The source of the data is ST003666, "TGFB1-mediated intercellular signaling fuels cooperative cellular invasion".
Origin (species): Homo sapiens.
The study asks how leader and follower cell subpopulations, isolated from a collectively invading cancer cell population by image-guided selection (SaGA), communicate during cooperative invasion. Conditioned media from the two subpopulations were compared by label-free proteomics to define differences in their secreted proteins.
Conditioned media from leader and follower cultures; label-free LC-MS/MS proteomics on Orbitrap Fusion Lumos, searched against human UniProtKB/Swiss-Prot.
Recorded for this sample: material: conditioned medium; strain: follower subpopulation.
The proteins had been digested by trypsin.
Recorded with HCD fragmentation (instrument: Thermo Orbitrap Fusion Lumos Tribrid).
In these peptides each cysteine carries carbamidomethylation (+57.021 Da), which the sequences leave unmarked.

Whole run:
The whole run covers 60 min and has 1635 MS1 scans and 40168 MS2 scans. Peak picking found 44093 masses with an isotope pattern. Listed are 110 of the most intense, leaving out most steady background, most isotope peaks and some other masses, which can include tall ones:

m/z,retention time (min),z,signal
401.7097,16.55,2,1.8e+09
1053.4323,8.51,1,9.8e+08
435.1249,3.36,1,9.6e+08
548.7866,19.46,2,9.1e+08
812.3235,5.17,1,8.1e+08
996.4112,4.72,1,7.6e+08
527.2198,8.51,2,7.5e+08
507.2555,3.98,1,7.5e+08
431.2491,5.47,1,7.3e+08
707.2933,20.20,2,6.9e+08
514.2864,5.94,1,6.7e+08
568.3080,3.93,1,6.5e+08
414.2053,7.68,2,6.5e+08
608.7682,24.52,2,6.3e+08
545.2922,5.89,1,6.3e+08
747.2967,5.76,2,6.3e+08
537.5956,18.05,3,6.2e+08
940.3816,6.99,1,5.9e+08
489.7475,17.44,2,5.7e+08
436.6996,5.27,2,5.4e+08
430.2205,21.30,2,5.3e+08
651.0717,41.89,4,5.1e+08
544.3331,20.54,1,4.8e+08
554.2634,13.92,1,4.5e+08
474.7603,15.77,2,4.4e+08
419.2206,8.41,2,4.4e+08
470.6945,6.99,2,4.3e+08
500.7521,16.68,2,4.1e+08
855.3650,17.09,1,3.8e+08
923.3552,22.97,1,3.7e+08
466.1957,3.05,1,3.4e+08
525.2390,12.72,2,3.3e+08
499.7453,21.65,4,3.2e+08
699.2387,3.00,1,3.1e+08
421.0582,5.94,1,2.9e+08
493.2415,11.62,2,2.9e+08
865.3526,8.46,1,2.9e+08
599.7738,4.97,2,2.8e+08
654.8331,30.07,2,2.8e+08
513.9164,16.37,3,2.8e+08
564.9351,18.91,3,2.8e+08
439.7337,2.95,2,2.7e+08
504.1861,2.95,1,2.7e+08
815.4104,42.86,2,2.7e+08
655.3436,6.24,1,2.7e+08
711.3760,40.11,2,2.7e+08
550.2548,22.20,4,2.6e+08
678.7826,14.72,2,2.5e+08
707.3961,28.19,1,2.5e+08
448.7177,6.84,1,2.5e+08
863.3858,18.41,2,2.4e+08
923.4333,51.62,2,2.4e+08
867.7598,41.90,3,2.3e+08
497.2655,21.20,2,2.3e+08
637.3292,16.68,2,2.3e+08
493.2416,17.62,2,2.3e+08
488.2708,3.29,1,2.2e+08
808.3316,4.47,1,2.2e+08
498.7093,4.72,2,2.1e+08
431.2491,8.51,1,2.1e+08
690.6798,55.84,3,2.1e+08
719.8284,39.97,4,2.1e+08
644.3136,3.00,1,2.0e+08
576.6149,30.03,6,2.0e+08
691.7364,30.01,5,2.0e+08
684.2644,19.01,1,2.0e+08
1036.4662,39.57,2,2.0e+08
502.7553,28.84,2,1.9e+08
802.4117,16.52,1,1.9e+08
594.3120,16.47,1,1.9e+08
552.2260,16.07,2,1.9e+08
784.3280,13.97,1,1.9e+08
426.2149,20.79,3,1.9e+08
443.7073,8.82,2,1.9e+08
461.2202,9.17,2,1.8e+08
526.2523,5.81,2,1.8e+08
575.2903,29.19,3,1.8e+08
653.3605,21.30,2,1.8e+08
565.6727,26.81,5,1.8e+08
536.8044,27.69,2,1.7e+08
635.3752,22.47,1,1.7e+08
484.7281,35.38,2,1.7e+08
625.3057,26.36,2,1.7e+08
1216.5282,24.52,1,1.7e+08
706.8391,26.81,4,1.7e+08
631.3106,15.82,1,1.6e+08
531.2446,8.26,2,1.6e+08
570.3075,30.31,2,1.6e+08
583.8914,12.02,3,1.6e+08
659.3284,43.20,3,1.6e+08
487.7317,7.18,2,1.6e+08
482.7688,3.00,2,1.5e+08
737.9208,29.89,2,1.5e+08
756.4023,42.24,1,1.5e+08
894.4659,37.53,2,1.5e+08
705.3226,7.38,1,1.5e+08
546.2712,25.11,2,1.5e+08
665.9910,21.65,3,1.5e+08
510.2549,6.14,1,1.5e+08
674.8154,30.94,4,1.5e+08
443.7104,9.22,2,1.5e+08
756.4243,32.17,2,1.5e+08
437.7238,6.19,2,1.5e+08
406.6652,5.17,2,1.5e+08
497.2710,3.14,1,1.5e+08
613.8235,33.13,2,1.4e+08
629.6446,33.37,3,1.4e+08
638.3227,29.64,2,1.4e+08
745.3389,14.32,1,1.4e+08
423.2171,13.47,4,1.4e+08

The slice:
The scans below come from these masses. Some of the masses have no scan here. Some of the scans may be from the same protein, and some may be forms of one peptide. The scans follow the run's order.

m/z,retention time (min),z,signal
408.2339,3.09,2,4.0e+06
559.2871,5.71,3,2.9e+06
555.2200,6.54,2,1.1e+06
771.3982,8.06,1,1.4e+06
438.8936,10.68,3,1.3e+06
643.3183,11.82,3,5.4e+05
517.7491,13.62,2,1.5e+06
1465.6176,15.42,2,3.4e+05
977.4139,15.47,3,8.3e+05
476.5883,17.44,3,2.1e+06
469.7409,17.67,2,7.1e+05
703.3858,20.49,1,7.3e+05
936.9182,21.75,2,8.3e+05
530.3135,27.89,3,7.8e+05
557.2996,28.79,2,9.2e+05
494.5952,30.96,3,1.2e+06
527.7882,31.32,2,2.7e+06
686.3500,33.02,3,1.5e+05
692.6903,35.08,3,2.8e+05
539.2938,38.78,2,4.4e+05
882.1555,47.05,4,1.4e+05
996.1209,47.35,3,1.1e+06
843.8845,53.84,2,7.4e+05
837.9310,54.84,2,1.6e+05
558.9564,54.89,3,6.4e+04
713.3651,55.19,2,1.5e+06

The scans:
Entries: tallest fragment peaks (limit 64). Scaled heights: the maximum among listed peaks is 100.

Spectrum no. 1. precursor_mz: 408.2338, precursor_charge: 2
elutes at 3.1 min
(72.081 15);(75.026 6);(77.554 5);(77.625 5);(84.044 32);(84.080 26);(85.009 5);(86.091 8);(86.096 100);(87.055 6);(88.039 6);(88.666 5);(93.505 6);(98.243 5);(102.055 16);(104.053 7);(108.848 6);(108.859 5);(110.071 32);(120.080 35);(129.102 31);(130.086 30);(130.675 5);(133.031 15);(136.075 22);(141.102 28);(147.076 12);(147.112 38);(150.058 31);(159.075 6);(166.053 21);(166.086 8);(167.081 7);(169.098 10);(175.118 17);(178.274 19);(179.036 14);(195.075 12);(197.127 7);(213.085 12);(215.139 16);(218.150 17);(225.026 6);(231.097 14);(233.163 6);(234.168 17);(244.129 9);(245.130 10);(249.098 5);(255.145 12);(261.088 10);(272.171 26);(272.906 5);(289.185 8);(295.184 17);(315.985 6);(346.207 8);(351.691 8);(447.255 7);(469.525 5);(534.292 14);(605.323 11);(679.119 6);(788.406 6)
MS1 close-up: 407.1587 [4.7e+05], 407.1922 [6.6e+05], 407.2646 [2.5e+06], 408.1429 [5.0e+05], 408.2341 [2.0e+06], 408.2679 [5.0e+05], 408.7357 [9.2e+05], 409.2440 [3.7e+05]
Identified fragments:
imm L/I 86.096
y1 147.112
y1-H2O 129.102
y1-NH3 130.086
imm K-NH3 84.080
y2 218.150
y6 534.292
y7 605.323
y8 2+ 351.691
y4 346.207
y3 289.185
y5 447.255
Peptide candidates:
#1 IPASTGAAK, probability 0.99

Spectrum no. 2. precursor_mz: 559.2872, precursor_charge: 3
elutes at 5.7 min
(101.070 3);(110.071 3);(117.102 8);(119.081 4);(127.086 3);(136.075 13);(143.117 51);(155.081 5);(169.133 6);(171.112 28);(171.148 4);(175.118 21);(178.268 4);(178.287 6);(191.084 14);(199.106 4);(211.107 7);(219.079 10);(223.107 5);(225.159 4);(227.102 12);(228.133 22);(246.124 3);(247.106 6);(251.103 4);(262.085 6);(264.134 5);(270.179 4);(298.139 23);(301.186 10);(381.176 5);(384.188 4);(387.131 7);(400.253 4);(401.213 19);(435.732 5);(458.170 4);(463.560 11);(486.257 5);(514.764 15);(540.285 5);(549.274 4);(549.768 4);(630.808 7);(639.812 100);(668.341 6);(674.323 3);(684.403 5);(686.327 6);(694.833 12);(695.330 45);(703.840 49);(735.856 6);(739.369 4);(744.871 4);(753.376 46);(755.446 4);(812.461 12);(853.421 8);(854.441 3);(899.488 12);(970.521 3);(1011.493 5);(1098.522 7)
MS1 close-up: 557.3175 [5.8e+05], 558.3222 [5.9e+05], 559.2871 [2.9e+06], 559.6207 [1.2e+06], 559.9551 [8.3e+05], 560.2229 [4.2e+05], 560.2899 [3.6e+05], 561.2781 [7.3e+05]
Identified fragments:
y11 2+ 639.812
a2 143.117
y12 2+ 703.840
y13 2+ 753.376
y12-NH3 2+ 695.330
b2 171.112
VQ internal 228.133
y1 175.118
y3 401.213
y9 2+ 514.764
imm Y 136.075
y12-H2O 2+ 694.833
PE internal 227.102
y7-NH3 853.421
y10-NH3 1098.522
y11-H2O 2+ 630.808
y5-NH3 668.341
YS-CO internal 223.107
y9-NH3 1011.493
y7 2+ 435.732
y4-NH3 540.285
y8 2+ 486.257
y10-H2O 2+ 549.274
PE-CO internal 199.106
b3 270.179
y10-NH3 2+ 549.768
y3-NH3 384.188
YS internal 251.103
imm Q 101.070
Peptide candidates:
#1 AVVQYSGTGQQRPER, probability 0.99

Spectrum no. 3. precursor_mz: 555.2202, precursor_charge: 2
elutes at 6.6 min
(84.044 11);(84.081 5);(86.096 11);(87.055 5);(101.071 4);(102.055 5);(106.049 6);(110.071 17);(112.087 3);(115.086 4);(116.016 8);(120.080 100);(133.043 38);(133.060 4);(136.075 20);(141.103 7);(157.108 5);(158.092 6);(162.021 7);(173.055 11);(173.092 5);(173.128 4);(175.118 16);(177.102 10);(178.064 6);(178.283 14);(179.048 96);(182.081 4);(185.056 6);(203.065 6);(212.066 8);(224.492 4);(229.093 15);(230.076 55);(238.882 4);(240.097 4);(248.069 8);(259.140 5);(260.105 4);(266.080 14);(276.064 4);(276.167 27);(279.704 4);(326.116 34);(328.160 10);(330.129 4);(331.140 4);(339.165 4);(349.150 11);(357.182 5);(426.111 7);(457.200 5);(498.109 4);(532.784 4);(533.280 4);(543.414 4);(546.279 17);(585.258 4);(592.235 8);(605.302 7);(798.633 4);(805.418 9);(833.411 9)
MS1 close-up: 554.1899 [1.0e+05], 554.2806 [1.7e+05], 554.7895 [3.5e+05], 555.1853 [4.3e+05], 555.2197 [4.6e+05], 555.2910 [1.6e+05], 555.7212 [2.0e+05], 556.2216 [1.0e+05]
Identified fragments:
imm C(cam) 133.043
b2 229.093
y2 266.080
imm E-H2O 84.044
b3 328.160
b2-NH3 212.066
y2-H2O 248.069
y3 426.111
y1 106.049
imm E 102.055
b4 457.200
a1 87.055
b5 585.258
imm Q 101.071
Peptide candidates:
#1 NNVEQVCCS, probability 0.90

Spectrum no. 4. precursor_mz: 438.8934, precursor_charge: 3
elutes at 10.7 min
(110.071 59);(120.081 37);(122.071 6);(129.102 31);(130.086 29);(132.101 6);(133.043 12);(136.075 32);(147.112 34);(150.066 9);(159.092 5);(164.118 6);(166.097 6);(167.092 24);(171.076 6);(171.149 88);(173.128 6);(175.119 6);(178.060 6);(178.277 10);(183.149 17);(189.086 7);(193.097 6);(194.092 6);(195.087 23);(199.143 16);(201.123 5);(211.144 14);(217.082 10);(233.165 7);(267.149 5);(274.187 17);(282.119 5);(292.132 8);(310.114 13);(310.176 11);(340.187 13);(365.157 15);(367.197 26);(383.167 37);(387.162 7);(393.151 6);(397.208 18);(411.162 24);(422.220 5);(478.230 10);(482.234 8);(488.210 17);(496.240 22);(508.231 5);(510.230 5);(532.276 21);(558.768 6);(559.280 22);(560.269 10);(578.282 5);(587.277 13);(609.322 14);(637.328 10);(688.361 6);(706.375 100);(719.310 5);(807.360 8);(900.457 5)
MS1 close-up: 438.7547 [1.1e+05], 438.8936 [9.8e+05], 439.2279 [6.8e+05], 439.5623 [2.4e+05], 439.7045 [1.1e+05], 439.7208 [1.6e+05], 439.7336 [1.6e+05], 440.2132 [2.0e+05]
Identified fragments:
y6 706.375
a2 171.149
imm H 110.071
y1 147.112
imm Y 136.075
y1-H2O 129.102
y1-NH3 130.086
y3 367.197
GH-CO internal 167.092
TDGH internal 411.162
GH internal 195.087
y4 496.240
b4-H2O 397.208
PL-CO internal 183.149
b2 199.143
PL internal 211.144
y5 609.322
PLE internal 340.187
DGH internal 310.114
y2 310.176
PLEGY internal 560.269
y4-H2O 478.230
TD internal 217.082
TD-CO internal 189.086
y6-H2O 688.361
VT-CO internal 173.128
y10 2+ 558.768
y8 900.457
y7 2+ 422.220
VT internal 201.123
Peptide candidates:
#1 VVTDGHPLEGYK, probability 0.99

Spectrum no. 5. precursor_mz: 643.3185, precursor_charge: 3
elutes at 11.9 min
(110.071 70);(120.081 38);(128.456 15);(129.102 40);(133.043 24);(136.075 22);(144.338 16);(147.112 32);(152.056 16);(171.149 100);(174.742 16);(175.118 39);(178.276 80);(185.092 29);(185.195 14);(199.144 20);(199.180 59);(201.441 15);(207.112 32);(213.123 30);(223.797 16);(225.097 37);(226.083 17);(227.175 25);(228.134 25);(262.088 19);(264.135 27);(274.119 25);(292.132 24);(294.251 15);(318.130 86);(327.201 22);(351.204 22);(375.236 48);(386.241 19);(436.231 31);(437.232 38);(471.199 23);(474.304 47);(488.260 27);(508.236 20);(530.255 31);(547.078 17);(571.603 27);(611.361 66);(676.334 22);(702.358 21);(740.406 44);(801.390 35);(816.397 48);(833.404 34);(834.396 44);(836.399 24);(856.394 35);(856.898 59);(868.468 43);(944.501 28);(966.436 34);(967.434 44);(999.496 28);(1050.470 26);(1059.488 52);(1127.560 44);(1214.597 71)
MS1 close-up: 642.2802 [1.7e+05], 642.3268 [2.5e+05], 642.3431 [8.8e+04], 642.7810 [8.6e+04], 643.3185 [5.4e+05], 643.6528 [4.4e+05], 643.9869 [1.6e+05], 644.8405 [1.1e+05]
Identified fragments:
a2 171.149
y10 1214.597
imm H 110.071
y5 611.361
y14-NH3 2+ 856.898
y3 375.236
y4 474.304
y9 1127.560
y6 740.406
y7 868.468
y1 175.118
b7 801.390
y14-H2O 2+ 856.394
y8 999.496
b3 327.201
y11 2+ 676.334
imm Y 136.075
b2 199.144
Peptide candidates:
#1 VVQYSHSQMQEHVSLR, probability 0.99

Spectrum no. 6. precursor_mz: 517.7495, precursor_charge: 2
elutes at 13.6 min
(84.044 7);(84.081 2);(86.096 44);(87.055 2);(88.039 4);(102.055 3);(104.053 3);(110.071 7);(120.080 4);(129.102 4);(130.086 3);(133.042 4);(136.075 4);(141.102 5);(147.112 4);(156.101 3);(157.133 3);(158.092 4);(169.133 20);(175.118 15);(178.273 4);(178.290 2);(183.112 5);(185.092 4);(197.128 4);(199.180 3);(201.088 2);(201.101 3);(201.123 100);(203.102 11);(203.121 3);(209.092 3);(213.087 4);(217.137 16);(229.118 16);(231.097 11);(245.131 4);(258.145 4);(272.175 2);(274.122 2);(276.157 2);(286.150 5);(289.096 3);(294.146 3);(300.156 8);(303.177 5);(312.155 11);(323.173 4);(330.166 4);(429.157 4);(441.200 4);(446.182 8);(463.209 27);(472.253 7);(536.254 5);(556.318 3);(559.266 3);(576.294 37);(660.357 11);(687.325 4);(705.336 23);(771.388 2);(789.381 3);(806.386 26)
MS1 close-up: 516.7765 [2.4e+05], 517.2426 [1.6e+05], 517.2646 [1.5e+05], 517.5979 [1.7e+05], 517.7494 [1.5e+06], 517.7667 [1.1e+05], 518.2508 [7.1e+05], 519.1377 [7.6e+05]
Identified fragments:
a2 201.123
imm L/I 86.096
y4 576.294
y3 463.209
y6 806.386
y5 705.336
b2 229.118
y1 175.118
TE-CO internal 203.102
b3-H2O 312.155
TE internal 231.097
y3-NH3 446.182
imm E-H2O 84.044
y2 303.177
y2-NH3 286.150
a1 88.039
imm C(cam) 133.042
y1-NH3 158.092
y5-H2O 687.325
b4-H2O 441.200
b3 330.166
TE-H2O internal 213.087
CQ internal 289.096
imm E 102.055
y4-NH3 559.266
IC internal 274.122
Peptide candidates:
#1 DLTEICQR, probability 0.99

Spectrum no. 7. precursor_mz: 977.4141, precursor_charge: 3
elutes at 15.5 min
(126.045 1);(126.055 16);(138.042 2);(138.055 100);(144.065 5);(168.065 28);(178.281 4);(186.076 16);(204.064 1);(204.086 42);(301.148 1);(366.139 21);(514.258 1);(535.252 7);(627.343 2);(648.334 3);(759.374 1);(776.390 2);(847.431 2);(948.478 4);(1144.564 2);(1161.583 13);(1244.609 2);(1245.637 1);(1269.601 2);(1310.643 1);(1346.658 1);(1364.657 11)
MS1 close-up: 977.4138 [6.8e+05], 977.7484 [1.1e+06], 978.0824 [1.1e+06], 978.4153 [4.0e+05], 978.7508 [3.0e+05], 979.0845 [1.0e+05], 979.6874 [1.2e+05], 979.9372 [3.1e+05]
Identified fragments:
HexNAc fragment oxonium 138.055
HexNAc oxonium 204.086
HexNAc-2H2O oxonium 168.065
HexHexNAc oxonium 366.139
HexNAc-H2O oxonium 186.076
Y0 1161.583
Y1 1364.657
y4 535.252
HexNAc fragment oxonium 144.065
y8 948.478
y5 648.334
b6 627.343
y6 776.390
y7 847.431
y6-NH3 759.374
TAQ internal 301.148
b5 514.258
Peptide candidates:
#1 NVTAQICIDK plus an N-glycan near 1769 Da; its composition is open, probability 0.90

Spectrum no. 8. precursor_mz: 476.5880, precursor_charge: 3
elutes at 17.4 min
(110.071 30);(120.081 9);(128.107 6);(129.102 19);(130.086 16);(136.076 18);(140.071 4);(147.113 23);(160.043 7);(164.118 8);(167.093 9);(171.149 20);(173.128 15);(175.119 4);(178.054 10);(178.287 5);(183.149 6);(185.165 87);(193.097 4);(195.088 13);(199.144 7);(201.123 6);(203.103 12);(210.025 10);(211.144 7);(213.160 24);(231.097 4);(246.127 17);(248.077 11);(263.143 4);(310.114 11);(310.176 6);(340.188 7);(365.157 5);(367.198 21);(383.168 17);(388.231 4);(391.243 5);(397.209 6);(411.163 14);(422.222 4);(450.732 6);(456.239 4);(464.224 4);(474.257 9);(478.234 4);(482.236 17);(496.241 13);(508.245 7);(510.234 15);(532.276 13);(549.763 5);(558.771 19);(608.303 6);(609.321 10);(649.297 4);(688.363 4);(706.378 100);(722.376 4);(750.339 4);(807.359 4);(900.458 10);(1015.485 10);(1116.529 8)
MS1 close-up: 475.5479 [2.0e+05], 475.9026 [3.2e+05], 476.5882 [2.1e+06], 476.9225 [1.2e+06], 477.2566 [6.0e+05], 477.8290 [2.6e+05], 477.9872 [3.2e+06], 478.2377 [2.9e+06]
Compared with scan 4, the neutral mass is about 113.08 Da heavier. The peaks in common include scan 4's y2, y3, y4, y5, y6, y7 2+, y8 and y10 2+.
Identified fragments:
y6 706.378
a2 185.165
imm H 110.071
b2 213.160
y1 147.113
y3 367.198
VV-CO internal 171.149
y1-H2O 129.102
y10 2+ 558.771
imm Y 136.076
y1-NH3 130.086
VT-CO internal 173.128
TDGH internal 411.163
y4 496.241
GH internal 195.088
DGH internal 310.114
y9 1015.485
y5 609.321
y8 900.458
GH-CO internal 167.093
y10 1116.529
PLE internal 340.188
PL internal 211.144
y9 2+ 508.245
VV internal 199.144
PLEG internal 397.209
VT internal 201.123
y2 310.176
PL-CO internal 183.149
y8 2+ 450.732
y11 2+ 608.303
y10-H2O 2+ 549.763
y6-H2O 688.363
y4-H2O 478.234
y7 2+ 422.222
b7 722.376
Peptide candidates:
#1 IVVTDGHPLEGYK, probability 0.99

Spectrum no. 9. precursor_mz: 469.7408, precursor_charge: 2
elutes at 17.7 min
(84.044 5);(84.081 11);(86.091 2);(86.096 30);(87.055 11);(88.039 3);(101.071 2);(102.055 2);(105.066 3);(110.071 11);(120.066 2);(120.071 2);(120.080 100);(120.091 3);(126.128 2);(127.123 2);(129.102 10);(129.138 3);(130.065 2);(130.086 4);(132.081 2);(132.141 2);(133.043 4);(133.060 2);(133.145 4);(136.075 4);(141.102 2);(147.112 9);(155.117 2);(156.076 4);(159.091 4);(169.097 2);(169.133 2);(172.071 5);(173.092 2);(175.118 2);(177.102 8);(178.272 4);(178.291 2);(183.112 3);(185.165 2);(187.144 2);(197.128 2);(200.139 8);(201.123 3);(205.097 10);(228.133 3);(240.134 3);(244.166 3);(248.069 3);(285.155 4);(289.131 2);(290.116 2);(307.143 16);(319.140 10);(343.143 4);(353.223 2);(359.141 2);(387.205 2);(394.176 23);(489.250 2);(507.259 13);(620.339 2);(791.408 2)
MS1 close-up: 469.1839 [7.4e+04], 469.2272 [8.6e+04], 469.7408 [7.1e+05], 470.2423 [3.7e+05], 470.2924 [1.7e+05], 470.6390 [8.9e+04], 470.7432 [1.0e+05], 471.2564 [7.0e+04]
Identified fragments:
imm F 120.080
imm L/I 86.096
y3 394.176
y2 307.143
y4 507.259
imm K-NH3 84.081
imm N 87.055
b3 319.140
y1-H2O 129.102
b2 205.097
y1 147.112
a2 177.102
NI-CO internal 200.139
GN internal 172.071
GNI internal 285.155
y1-NH3 130.086
imm C(cam) 133.043
SC internal 248.069
NI internal 228.133
LS internal 201.123
LS-H2O internal 183.112
y4-H2O 489.250
y7 791.408
y7-H2O 2+ 387.205
y2-H2O 289.131
y5 620.339
y2-NH3 290.116
Peptide candidates:
#1 FGNILSCK, probability 0.99

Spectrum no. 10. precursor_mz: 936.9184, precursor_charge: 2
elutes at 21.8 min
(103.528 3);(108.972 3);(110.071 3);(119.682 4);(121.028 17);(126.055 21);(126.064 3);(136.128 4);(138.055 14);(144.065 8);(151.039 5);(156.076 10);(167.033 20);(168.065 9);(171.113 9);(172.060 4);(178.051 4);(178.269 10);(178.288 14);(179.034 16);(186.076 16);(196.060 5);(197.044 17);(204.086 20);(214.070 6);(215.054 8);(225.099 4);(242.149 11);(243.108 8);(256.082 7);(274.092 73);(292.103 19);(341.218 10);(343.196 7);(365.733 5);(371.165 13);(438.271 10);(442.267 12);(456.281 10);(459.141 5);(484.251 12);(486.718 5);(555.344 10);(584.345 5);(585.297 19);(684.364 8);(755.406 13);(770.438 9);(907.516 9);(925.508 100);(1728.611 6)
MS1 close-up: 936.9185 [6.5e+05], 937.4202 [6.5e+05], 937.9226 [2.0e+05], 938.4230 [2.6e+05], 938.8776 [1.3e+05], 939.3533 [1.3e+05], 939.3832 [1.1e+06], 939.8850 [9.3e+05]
Identified fragments:
Y0 925.508
NeuAc-H2O oxonium 274.092
HexNAc oxonium 204.086
y5 585.297
NeuAc oxonium 292.103
HexNAc-H2O oxonium 186.076
HexNAc fragment oxonium 138.055
y3 371.165
y7 755.406
b5 442.267
y4 484.251
b3 242.149
y1 156.076
b4 341.218
b6 555.344
HexNAc-2H2O oxonium 168.065
b2 171.113
b8 770.438
HexNAc fragment oxonium 144.065
y6 684.364
y2 243.108
TLQ internal 343.196
y2-H2O 225.099
imm H 110.071
Peptide candidates:
#1 AVAVTLQSH + O-linked sugar of composition HexNAc1Hex1NeuAc2 (+947.323 Da) (site open), probability 0.90

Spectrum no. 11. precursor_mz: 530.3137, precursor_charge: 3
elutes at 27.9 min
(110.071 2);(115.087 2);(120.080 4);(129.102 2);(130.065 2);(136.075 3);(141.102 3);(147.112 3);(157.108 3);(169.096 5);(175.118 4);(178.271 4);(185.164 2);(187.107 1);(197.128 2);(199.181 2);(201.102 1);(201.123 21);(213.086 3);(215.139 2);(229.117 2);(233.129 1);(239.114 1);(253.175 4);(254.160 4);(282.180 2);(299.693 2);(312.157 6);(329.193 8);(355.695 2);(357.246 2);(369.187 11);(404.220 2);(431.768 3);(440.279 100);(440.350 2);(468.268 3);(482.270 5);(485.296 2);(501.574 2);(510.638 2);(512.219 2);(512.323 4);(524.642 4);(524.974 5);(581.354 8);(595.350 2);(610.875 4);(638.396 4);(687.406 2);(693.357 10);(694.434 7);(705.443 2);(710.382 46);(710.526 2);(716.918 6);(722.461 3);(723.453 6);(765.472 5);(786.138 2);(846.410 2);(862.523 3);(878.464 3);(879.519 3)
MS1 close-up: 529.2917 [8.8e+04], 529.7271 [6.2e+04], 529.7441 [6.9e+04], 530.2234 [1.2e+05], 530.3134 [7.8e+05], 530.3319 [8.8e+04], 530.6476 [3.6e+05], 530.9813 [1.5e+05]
Identified fragments:
y8 2+ 440.279
b6 710.382
DI-CO internal 201.123
b3 369.187
b6-NH3 693.357
y5-NH3 581.354
y3 329.193
y6-NH3 694.434
y13 2+ 716.918
y7-NH3 765.472
precursor-NH3 3+ isotope 524.974
PA internal 169.096
b4 482.270
y11 2+ 610.875
precursor-NH3 3+ 524.642
y1 175.118
b2 254.160
PA-CO internal 141.102
y8-NH3 2+ 431.768
y1-H2O 157.108
PD internal 213.086
b8 878.464
y8-NH3 862.523
y4-NH3 468.268
DI internal 229.117
b5 595.350
y4 485.296
PAI internal 282.180
b6 2+ 355.695
y5 2+ 299.693
b7 2+ 404.220
b4-NH3 2+ 233.129
Peptide candidates:
#1 RPDIIDPAILRPGR, probability 0.75
#2 RPDLLDPALLRPGR, probability 0.10
#3 RPDILDPALLRPGR, probability 0.10

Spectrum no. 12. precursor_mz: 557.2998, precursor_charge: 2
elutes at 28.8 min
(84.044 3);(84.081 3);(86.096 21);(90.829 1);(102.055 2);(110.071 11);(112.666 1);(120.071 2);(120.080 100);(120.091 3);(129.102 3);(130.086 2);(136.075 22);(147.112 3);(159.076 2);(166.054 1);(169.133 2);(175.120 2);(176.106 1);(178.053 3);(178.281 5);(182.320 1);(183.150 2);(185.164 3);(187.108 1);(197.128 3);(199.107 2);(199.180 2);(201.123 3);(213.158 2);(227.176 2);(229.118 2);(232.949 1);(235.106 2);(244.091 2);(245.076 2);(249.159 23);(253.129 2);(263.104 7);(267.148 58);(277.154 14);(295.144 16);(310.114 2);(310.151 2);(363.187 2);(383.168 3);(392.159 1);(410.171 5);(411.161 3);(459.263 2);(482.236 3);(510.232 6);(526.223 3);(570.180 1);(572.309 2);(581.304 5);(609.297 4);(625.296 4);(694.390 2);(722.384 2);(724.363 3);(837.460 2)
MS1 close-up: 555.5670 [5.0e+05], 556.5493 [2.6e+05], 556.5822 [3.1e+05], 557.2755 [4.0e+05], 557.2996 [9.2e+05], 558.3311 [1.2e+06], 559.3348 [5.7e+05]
Identified fragments:
a2 249.159
imm Y 136.075
imm L/I 86.096
b2 277.154
imm H 110.071
y6 625.296
y5 526.223
TDGH internal 411.161
y7 724.363
y3 310.151
DGH internal 310.114
y2 253.129
Peptide candidates:
#1 YLIVVTDGHP, probability 0.85

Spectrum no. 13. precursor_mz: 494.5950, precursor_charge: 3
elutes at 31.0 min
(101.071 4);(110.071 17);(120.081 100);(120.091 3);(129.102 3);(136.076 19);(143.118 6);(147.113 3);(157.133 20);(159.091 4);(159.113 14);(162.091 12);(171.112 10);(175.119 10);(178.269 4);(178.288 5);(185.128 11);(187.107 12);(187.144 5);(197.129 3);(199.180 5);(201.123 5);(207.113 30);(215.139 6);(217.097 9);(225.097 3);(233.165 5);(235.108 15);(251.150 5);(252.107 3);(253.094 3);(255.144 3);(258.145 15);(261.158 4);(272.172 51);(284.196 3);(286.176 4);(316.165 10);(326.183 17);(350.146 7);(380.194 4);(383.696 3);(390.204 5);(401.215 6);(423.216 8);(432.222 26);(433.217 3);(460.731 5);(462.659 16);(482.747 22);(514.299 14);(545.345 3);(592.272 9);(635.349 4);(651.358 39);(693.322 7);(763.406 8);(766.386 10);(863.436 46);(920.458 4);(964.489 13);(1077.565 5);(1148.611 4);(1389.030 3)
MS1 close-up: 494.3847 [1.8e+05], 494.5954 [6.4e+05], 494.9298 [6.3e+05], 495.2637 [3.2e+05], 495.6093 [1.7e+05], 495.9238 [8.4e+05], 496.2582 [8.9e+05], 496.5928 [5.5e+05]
Identified fragments:
imm F 120.081
y2 272.172
y7 863.436
y5 651.358
a2 207.113
y7 2+ 432.222
y8 2+ 482.747
AI-CO internal 157.133
imm H 110.071
y5 2+ 326.183
b2 235.108
SVA internal 258.145
SV-CO internal 159.113
y4 514.299
y8 964.489
SV internal 187.107
AI internal 185.128
b3-H2O 316.165
y1 175.119
y6 766.386
VA internal 171.112
PDHLE internal 592.272
b2-H2O 217.097
y7-H2O 2+ 423.216
PDH internal 350.146
y3 401.215
IT internal 215.139
VA-CO internal 143.118
y9 1077.565
IT-CO internal 187.144
HL internal 251.150
AIT internal 286.176
y10 1148.611
HLE internal 380.194
VAI internal 284.196
y2-NH3 255.144
DH-CO internal 225.097
y6 2+ 383.696
IT-H2O internal 197.129
DH internal 253.094
Peptide candidates:
#1 FSVAITPDHLEPR, probability 0.99

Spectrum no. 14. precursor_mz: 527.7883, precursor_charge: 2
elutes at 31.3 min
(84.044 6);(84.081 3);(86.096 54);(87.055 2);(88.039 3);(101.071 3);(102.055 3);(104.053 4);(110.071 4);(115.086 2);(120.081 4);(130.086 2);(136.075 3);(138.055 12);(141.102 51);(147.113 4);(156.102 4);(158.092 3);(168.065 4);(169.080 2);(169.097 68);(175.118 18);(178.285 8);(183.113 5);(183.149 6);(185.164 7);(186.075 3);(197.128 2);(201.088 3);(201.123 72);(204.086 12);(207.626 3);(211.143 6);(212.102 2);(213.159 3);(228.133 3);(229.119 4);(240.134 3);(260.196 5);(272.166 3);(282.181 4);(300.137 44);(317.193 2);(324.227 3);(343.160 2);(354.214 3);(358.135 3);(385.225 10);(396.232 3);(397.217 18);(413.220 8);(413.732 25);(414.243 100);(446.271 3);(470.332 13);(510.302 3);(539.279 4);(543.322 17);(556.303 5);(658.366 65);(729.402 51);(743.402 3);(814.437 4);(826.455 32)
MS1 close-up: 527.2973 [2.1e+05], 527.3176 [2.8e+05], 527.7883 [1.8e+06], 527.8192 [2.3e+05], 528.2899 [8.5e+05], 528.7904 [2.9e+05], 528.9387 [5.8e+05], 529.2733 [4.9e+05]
Identified fragments:
y4 414.243
a2 201.123
PA internal 169.097
y6 658.366
imm L/I 86.096
y7 729.402
PA-CO internal 141.102
PAM internal 300.137
y8 826.455
y8 2+ 413.732
y1 175.118
y4-NH3 397.217
IPAM internal 413.220
IP-CO internal 183.149
IP internal 211.143
b2 229.119
imm M 104.053
IPA internal 282.181
PAA internal 240.134
y1-NH3 158.092
y5-NH3 510.302
a1 88.039
y4-H2O 396.232
y3 317.193
Peptide candidates:
#1 DIPAMLPAAR, probability 0.99

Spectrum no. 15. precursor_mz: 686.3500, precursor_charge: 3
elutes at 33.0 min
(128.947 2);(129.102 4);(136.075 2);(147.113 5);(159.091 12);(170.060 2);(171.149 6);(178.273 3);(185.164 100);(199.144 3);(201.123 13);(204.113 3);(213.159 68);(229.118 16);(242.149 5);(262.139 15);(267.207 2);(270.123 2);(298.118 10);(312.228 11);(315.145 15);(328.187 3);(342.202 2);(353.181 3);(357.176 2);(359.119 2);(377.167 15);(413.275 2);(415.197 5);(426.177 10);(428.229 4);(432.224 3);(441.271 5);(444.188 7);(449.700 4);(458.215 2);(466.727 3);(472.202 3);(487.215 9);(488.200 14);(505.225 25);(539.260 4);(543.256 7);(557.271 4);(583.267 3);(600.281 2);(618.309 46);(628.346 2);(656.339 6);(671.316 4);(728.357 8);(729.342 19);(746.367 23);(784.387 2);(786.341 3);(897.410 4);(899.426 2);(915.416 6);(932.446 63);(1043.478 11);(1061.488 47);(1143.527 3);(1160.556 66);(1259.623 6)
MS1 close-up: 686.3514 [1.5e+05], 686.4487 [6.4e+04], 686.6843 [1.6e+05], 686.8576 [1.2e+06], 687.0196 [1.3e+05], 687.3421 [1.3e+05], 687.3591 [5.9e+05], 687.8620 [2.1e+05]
Identified fragments: -
Peptide candidates: unknown

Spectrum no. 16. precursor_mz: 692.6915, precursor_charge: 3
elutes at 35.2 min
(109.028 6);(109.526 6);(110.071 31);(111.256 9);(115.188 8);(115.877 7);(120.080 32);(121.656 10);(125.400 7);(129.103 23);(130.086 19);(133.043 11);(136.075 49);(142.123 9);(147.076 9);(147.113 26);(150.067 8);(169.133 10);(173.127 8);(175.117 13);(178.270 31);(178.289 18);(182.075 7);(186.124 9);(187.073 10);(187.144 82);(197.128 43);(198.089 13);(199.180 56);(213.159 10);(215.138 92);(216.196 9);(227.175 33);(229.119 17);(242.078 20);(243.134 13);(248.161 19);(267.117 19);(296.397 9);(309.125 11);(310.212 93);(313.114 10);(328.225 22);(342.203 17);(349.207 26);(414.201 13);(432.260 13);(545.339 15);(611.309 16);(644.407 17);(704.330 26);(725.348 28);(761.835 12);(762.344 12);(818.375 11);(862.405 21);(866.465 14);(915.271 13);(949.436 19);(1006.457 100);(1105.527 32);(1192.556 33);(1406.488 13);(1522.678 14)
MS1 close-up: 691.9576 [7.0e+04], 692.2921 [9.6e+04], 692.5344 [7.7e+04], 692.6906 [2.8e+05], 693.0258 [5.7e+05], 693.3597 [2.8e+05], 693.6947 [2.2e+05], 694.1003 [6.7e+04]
Identified fragments:
y9 1006.457
b3-H2O 310.212
b2 215.138
a2 187.144
IL-CO internal 199.180
b2-H2O 197.128
y11 1192.556
IL internal 227.175
imm F 120.080
y10 1105.527
imm H 110.071
y6 725.348
y1 147.113
y14 2+ 704.330
y3 349.207
y1-H2O 129.103
b3 328.225
y7 862.405
y8 949.436
y2 248.161
y1-NH3 130.086
LD internal 229.119
LLD internal 342.203
y5 611.309
y15 1522.678
y15 2+ 761.835
y16 2+ 818.375
Peptide candidates:
#1 ITILLDGSASVGSHNFDTTK, probability 0.99

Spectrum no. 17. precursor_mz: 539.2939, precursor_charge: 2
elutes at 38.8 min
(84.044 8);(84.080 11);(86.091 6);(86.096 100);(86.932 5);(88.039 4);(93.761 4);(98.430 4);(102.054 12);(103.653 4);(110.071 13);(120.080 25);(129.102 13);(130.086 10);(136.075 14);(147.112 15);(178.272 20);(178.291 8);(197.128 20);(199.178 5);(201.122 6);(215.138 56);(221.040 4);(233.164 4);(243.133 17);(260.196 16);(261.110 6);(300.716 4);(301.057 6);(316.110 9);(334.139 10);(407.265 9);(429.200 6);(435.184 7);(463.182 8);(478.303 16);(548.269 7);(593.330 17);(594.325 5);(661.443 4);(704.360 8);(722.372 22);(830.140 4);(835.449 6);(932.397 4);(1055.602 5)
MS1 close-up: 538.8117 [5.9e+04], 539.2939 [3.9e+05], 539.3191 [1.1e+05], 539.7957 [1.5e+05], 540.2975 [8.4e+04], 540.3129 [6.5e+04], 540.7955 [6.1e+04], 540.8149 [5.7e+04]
Identified fragments:
imm L/I 86.096
a2 215.138
imm F 120.080
y6 722.372
b2 243.133
y5 593.330
y4 478.303
y2 260.196
y1 147.112
y1-H2O 129.102
a1 102.054
imm K-NH3 84.080
DAF internal 334.139
y1-NH3 130.086
y3 407.265
imm E-H2O 84.044
y6-H2O 704.360
EDAF internal 463.182
y7 835.449
LEDA internal 429.200
imm D 88.039
Peptide candidates:
#1 ELLEDAFLK, probability 0.99

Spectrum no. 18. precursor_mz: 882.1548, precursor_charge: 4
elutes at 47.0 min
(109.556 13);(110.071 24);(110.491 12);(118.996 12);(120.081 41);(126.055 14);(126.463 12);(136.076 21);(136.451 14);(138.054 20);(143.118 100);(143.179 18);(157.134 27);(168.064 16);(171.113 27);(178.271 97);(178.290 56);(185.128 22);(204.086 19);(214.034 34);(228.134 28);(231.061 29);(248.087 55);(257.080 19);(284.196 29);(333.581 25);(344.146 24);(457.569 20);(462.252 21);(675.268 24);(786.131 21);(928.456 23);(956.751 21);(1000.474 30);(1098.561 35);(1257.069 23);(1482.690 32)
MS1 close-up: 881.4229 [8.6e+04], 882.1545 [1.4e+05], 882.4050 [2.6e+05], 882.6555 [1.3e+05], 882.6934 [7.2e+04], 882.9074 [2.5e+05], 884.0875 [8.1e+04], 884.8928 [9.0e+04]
Identified fragments:
a2 143.118
y2 248.087
imm F 120.081
b10 1098.561
b3 284.196
y2-NH3 231.061
b2 171.113
y3-NH3 344.146
imm H 110.071
imm Y 136.076
Peptide candidates:
#1 GILGYTEHQVVSSDFNSDTHSSTFDAGAGIALND, probability 0.60

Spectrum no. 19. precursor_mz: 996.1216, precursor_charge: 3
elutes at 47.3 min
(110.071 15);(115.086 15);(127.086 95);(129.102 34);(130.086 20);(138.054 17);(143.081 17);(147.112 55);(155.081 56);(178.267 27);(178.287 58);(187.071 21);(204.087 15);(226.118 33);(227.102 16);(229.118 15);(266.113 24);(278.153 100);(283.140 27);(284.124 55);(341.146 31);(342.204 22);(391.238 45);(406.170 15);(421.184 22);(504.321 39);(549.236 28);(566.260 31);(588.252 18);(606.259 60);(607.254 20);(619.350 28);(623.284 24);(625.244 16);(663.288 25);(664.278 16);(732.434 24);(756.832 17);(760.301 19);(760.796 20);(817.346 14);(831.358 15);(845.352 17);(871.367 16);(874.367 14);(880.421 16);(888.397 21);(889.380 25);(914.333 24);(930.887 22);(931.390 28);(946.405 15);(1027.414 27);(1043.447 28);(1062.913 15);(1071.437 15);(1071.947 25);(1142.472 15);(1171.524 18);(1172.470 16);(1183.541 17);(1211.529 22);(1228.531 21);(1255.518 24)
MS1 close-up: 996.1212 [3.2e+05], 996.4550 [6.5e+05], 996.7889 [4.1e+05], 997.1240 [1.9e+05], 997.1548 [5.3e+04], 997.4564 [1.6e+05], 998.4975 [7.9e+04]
Identified fragments:
y2 278.153
a2 127.086
b7-NH3 606.259
b2 155.081
b3 284.124
y1 147.112
y3 391.238
y4 504.321
y1-H2O 129.102
PQ internal 226.118
b6 566.260
b4 341.146
b11 1043.447
b6-NH3 549.236
y5 619.350
GPQ internal 283.140
b10-NH3 889.380
b21 2+ isotope 1071.947
b14 2+ 663.288
b7 623.284
y6 732.434
b3-H2O 266.113
P(+15.99)P(+15.99)GH internal 421.184
ILD internal 342.204
b13 1228.531
EG internal 187.071
b10-H2O 888.397
y1-NH3 130.086
b12 1171.524
PE internal 227.102
PP(+15.99)GP(+15.99)DE internal 625.244
imm H 110.071
LD internal 229.118
b9-H2O 831.358
b21 2+ 1071.437
b21-NH3 2+ 1062.913
Peptide candidates:
#1 GPEGPQGP(+15.99)P(+15.99)GHQGPP(+15.99)GP(+15.99)DECEILDIIMK, probability 0.40
#2 GPEGPQGP(+15.99)P(+15.99)GHQGP(+15.99)P(+15.99)GPDECEILDIIMK, probability 0.25

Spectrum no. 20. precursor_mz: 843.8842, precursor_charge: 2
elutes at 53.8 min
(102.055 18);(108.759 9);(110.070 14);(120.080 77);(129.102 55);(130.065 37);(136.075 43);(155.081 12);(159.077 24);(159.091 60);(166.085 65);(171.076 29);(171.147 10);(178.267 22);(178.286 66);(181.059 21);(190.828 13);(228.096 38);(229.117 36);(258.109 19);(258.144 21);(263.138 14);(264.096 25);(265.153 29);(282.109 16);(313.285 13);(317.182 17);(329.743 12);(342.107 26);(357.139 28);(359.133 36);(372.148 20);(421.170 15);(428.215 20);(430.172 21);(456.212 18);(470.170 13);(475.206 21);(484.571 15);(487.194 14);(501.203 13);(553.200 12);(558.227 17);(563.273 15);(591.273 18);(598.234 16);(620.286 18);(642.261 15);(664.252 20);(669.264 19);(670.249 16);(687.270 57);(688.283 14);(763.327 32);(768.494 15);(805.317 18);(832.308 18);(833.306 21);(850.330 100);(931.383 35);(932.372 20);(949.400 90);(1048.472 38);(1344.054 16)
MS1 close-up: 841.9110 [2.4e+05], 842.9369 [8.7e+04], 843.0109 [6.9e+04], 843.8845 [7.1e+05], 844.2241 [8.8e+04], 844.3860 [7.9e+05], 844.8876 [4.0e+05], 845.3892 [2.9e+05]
Identified fragments:
b8 850.330
b9 949.400
imm F 120.080
y1 166.085
imm W 159.091
b7 687.270
imm Y 136.075
b10 1048.472
b3 359.133
VE internal 229.117
b9-H2O 931.383
y2 265.153
TG internal 159.077
TGV internal 258.144
b4 430.172
GAE internal 258.109
b7-H2O 669.264
imm E 102.055
b6 558.227
GAEY internal 421.170
YV internal 263.138
b5 487.194
Peptide candidates:
#1 WGDAGAEYVVESTGVF, probability 0.99

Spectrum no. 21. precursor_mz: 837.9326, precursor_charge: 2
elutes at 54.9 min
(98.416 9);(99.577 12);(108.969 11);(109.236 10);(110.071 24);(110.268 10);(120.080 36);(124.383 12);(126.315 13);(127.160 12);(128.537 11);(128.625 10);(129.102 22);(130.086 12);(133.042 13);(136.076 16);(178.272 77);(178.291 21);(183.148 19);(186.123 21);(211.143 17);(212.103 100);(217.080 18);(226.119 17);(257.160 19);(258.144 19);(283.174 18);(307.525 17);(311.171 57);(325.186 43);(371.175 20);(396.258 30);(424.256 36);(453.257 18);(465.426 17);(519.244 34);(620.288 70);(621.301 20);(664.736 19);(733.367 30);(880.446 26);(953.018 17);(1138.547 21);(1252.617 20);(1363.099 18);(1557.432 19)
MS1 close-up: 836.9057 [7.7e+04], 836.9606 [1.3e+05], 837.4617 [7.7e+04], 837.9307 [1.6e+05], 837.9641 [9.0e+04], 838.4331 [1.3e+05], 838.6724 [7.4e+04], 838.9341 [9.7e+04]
Identified fragments:
y5 620.288
PNV internal 311.171
b3 325.186
imm F 120.080
b4 424.256
y4 519.244
y6 733.367
a4 396.258
y7 880.446
y1-H2O 129.102
y9 1138.547
a2 183.148
y2-H2O 257.160
y2-NH3 258.144
b2 211.143
y1-NH3 130.086
Peptide candidates:
#1 LPNVLEEFITDEQK, probability 0.99

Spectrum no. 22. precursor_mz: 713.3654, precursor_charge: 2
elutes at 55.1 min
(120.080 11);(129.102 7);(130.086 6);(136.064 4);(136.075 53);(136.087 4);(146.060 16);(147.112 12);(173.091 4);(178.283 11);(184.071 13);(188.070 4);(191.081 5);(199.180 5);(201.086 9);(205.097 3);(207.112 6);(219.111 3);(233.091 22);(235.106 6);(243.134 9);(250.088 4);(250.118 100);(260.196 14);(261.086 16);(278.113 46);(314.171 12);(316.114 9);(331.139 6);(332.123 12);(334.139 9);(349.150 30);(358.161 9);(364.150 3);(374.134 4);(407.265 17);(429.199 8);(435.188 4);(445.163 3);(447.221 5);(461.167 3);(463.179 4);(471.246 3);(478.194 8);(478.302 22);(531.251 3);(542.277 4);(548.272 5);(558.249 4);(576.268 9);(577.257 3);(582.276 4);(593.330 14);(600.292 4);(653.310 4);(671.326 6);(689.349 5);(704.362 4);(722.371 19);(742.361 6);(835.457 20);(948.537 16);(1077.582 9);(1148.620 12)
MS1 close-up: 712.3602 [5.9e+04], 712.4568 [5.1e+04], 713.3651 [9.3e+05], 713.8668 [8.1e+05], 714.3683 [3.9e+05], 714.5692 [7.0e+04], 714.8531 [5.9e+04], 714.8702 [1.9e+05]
Relative to scan 17, this peptide measures about 348.14 Da heavier. The peaks in common include scan 17's y1, y2, y3, y4, y5, y6 and y7.
Identified fragments:
a2 250.118
imm Y 136.075
b2 278.113
b3 349.150
y4 478.302
y7 835.457
y6 722.371
y3 407.265
b2-NH3 261.086
y8 948.537
y2 260.196
y5 593.330
b3-NH3 332.123
AEL internal 314.171
y1 147.112
y10 1148.620
imm F 120.080
EDA internal 316.114
y9 1077.582
LED internal 358.161
AE internal 201.086
DAF internal 334.139
EL internal 243.134
LEDA internal 429.199
b4 478.194
y1-H2O 129.102
YA internal 235.106
b3-H2O 331.139
y1-NH3 130.086
YA-CO internal 207.112
DAFL internal 447.221
b6 704.362
EDAF internal 463.179
AE-CO internal 173.091
YAE internal 364.150
AF internal 219.111
b4-NH3 461.167
LLED internal 471.246
Peptide candidates:
#1 NYAELLEDAFLK, probability 0.99

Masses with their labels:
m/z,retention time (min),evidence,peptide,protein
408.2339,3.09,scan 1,IPASTGAAK,GAPDH (or a close relative)
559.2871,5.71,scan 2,AVVQYSGTGQQRPER,COL6A1
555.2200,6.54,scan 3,NNVEQVCCS,COL6A1
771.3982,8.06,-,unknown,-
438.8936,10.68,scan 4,VVTDGHPLEGYK,COL6A1
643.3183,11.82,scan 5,VVQYSHSQMQEHVSLR,COL6A1
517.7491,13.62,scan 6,DLTEICQR,VCP
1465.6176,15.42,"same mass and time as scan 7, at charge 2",NVTAQICIDK carrying about 1769 Da of N-glycan of unsettled composition,COL6A1
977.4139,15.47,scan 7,"NVTAQICIDK with an N-glycan of about 1769 Da, composition not settled",COL6A1
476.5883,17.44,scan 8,IVVTDGHPLEGYK,COL6A1
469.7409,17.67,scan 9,FGNILSCK,PABPC1 (or a close relative)
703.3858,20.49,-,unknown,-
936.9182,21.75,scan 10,"AVAVTLQSH and O-linked sugar of composition HexNAc1Hex1NeuAc2 (+947.323 Da), position not fixed by the fragments",YIPF3
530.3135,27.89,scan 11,RPDIIDPAILRPGR (I or L uncertain),VCP (or a close relative)
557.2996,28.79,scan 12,YLIVVTDGHP,COL6A1
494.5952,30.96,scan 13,FSVAITPDHLEPR,COL6A1
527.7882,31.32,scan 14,DIPAMLPAAR,YIPF3
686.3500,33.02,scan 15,unknown,-
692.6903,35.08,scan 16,ITILLDGSASVGSHNFDTTK,COL6A1
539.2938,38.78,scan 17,ELLEDAFLK,COL6A1
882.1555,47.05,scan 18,GILGYTEHQVVSSDFNSDTHSSTFDAGAGIALND (uncertain),"GAPDH, if the peptide is right"
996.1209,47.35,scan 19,GPEGPQGP(+15.99)P(+15.99)GHQGPP(+15.99)GP(+15.99)DECEILDIIMK (only a guess),"COL6A1, if the peptide is right"
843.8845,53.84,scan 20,WGDAGAEYVVESTGVF,GAPDH
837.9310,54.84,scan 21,LPNVLEEFITDEQK,FAM9C
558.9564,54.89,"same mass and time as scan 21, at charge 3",LPNVLEEFITDEQK,FAM9C
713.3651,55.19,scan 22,NYAELLEDAFLK,COL6A1

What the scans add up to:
- Scans 1 and 20: 2 peptides of Glyceraldehyde-3-phosphate dehydrogenase (GAPDH, P04406). These scans cover residues 87-102 and 207-215 of its 335 residues. 1 of the peptides could also come from a close relative. Scan 18 may belong here too.
- Scans 2, 3, 4, 5, 7, 8, 12, 13, 16, 17 and 22: 11 peptides of Collagen alpha-1(VI) chain (COL6A1, P12109). These scans cover residues 152-166, 187-199, 241-249, 662-677, 792-813, 830-849 and 874-888 of its 1028 residues. Scan 19 may belong here too.
- Scans 6 and 11: 2 peptides of Transitional endoplasmic reticulum ATPase (VCP, P55072). These scans cover residues 625-638 and 686-693 of its 806 residues. 1 of the peptides could also come from a close relative.
- Scans 10 and 14: 2 peptides of Protein YIPF3 (YIPF3, Q9GZM5). These scans cover residues 321-330 and 342-350 of its 350 residues.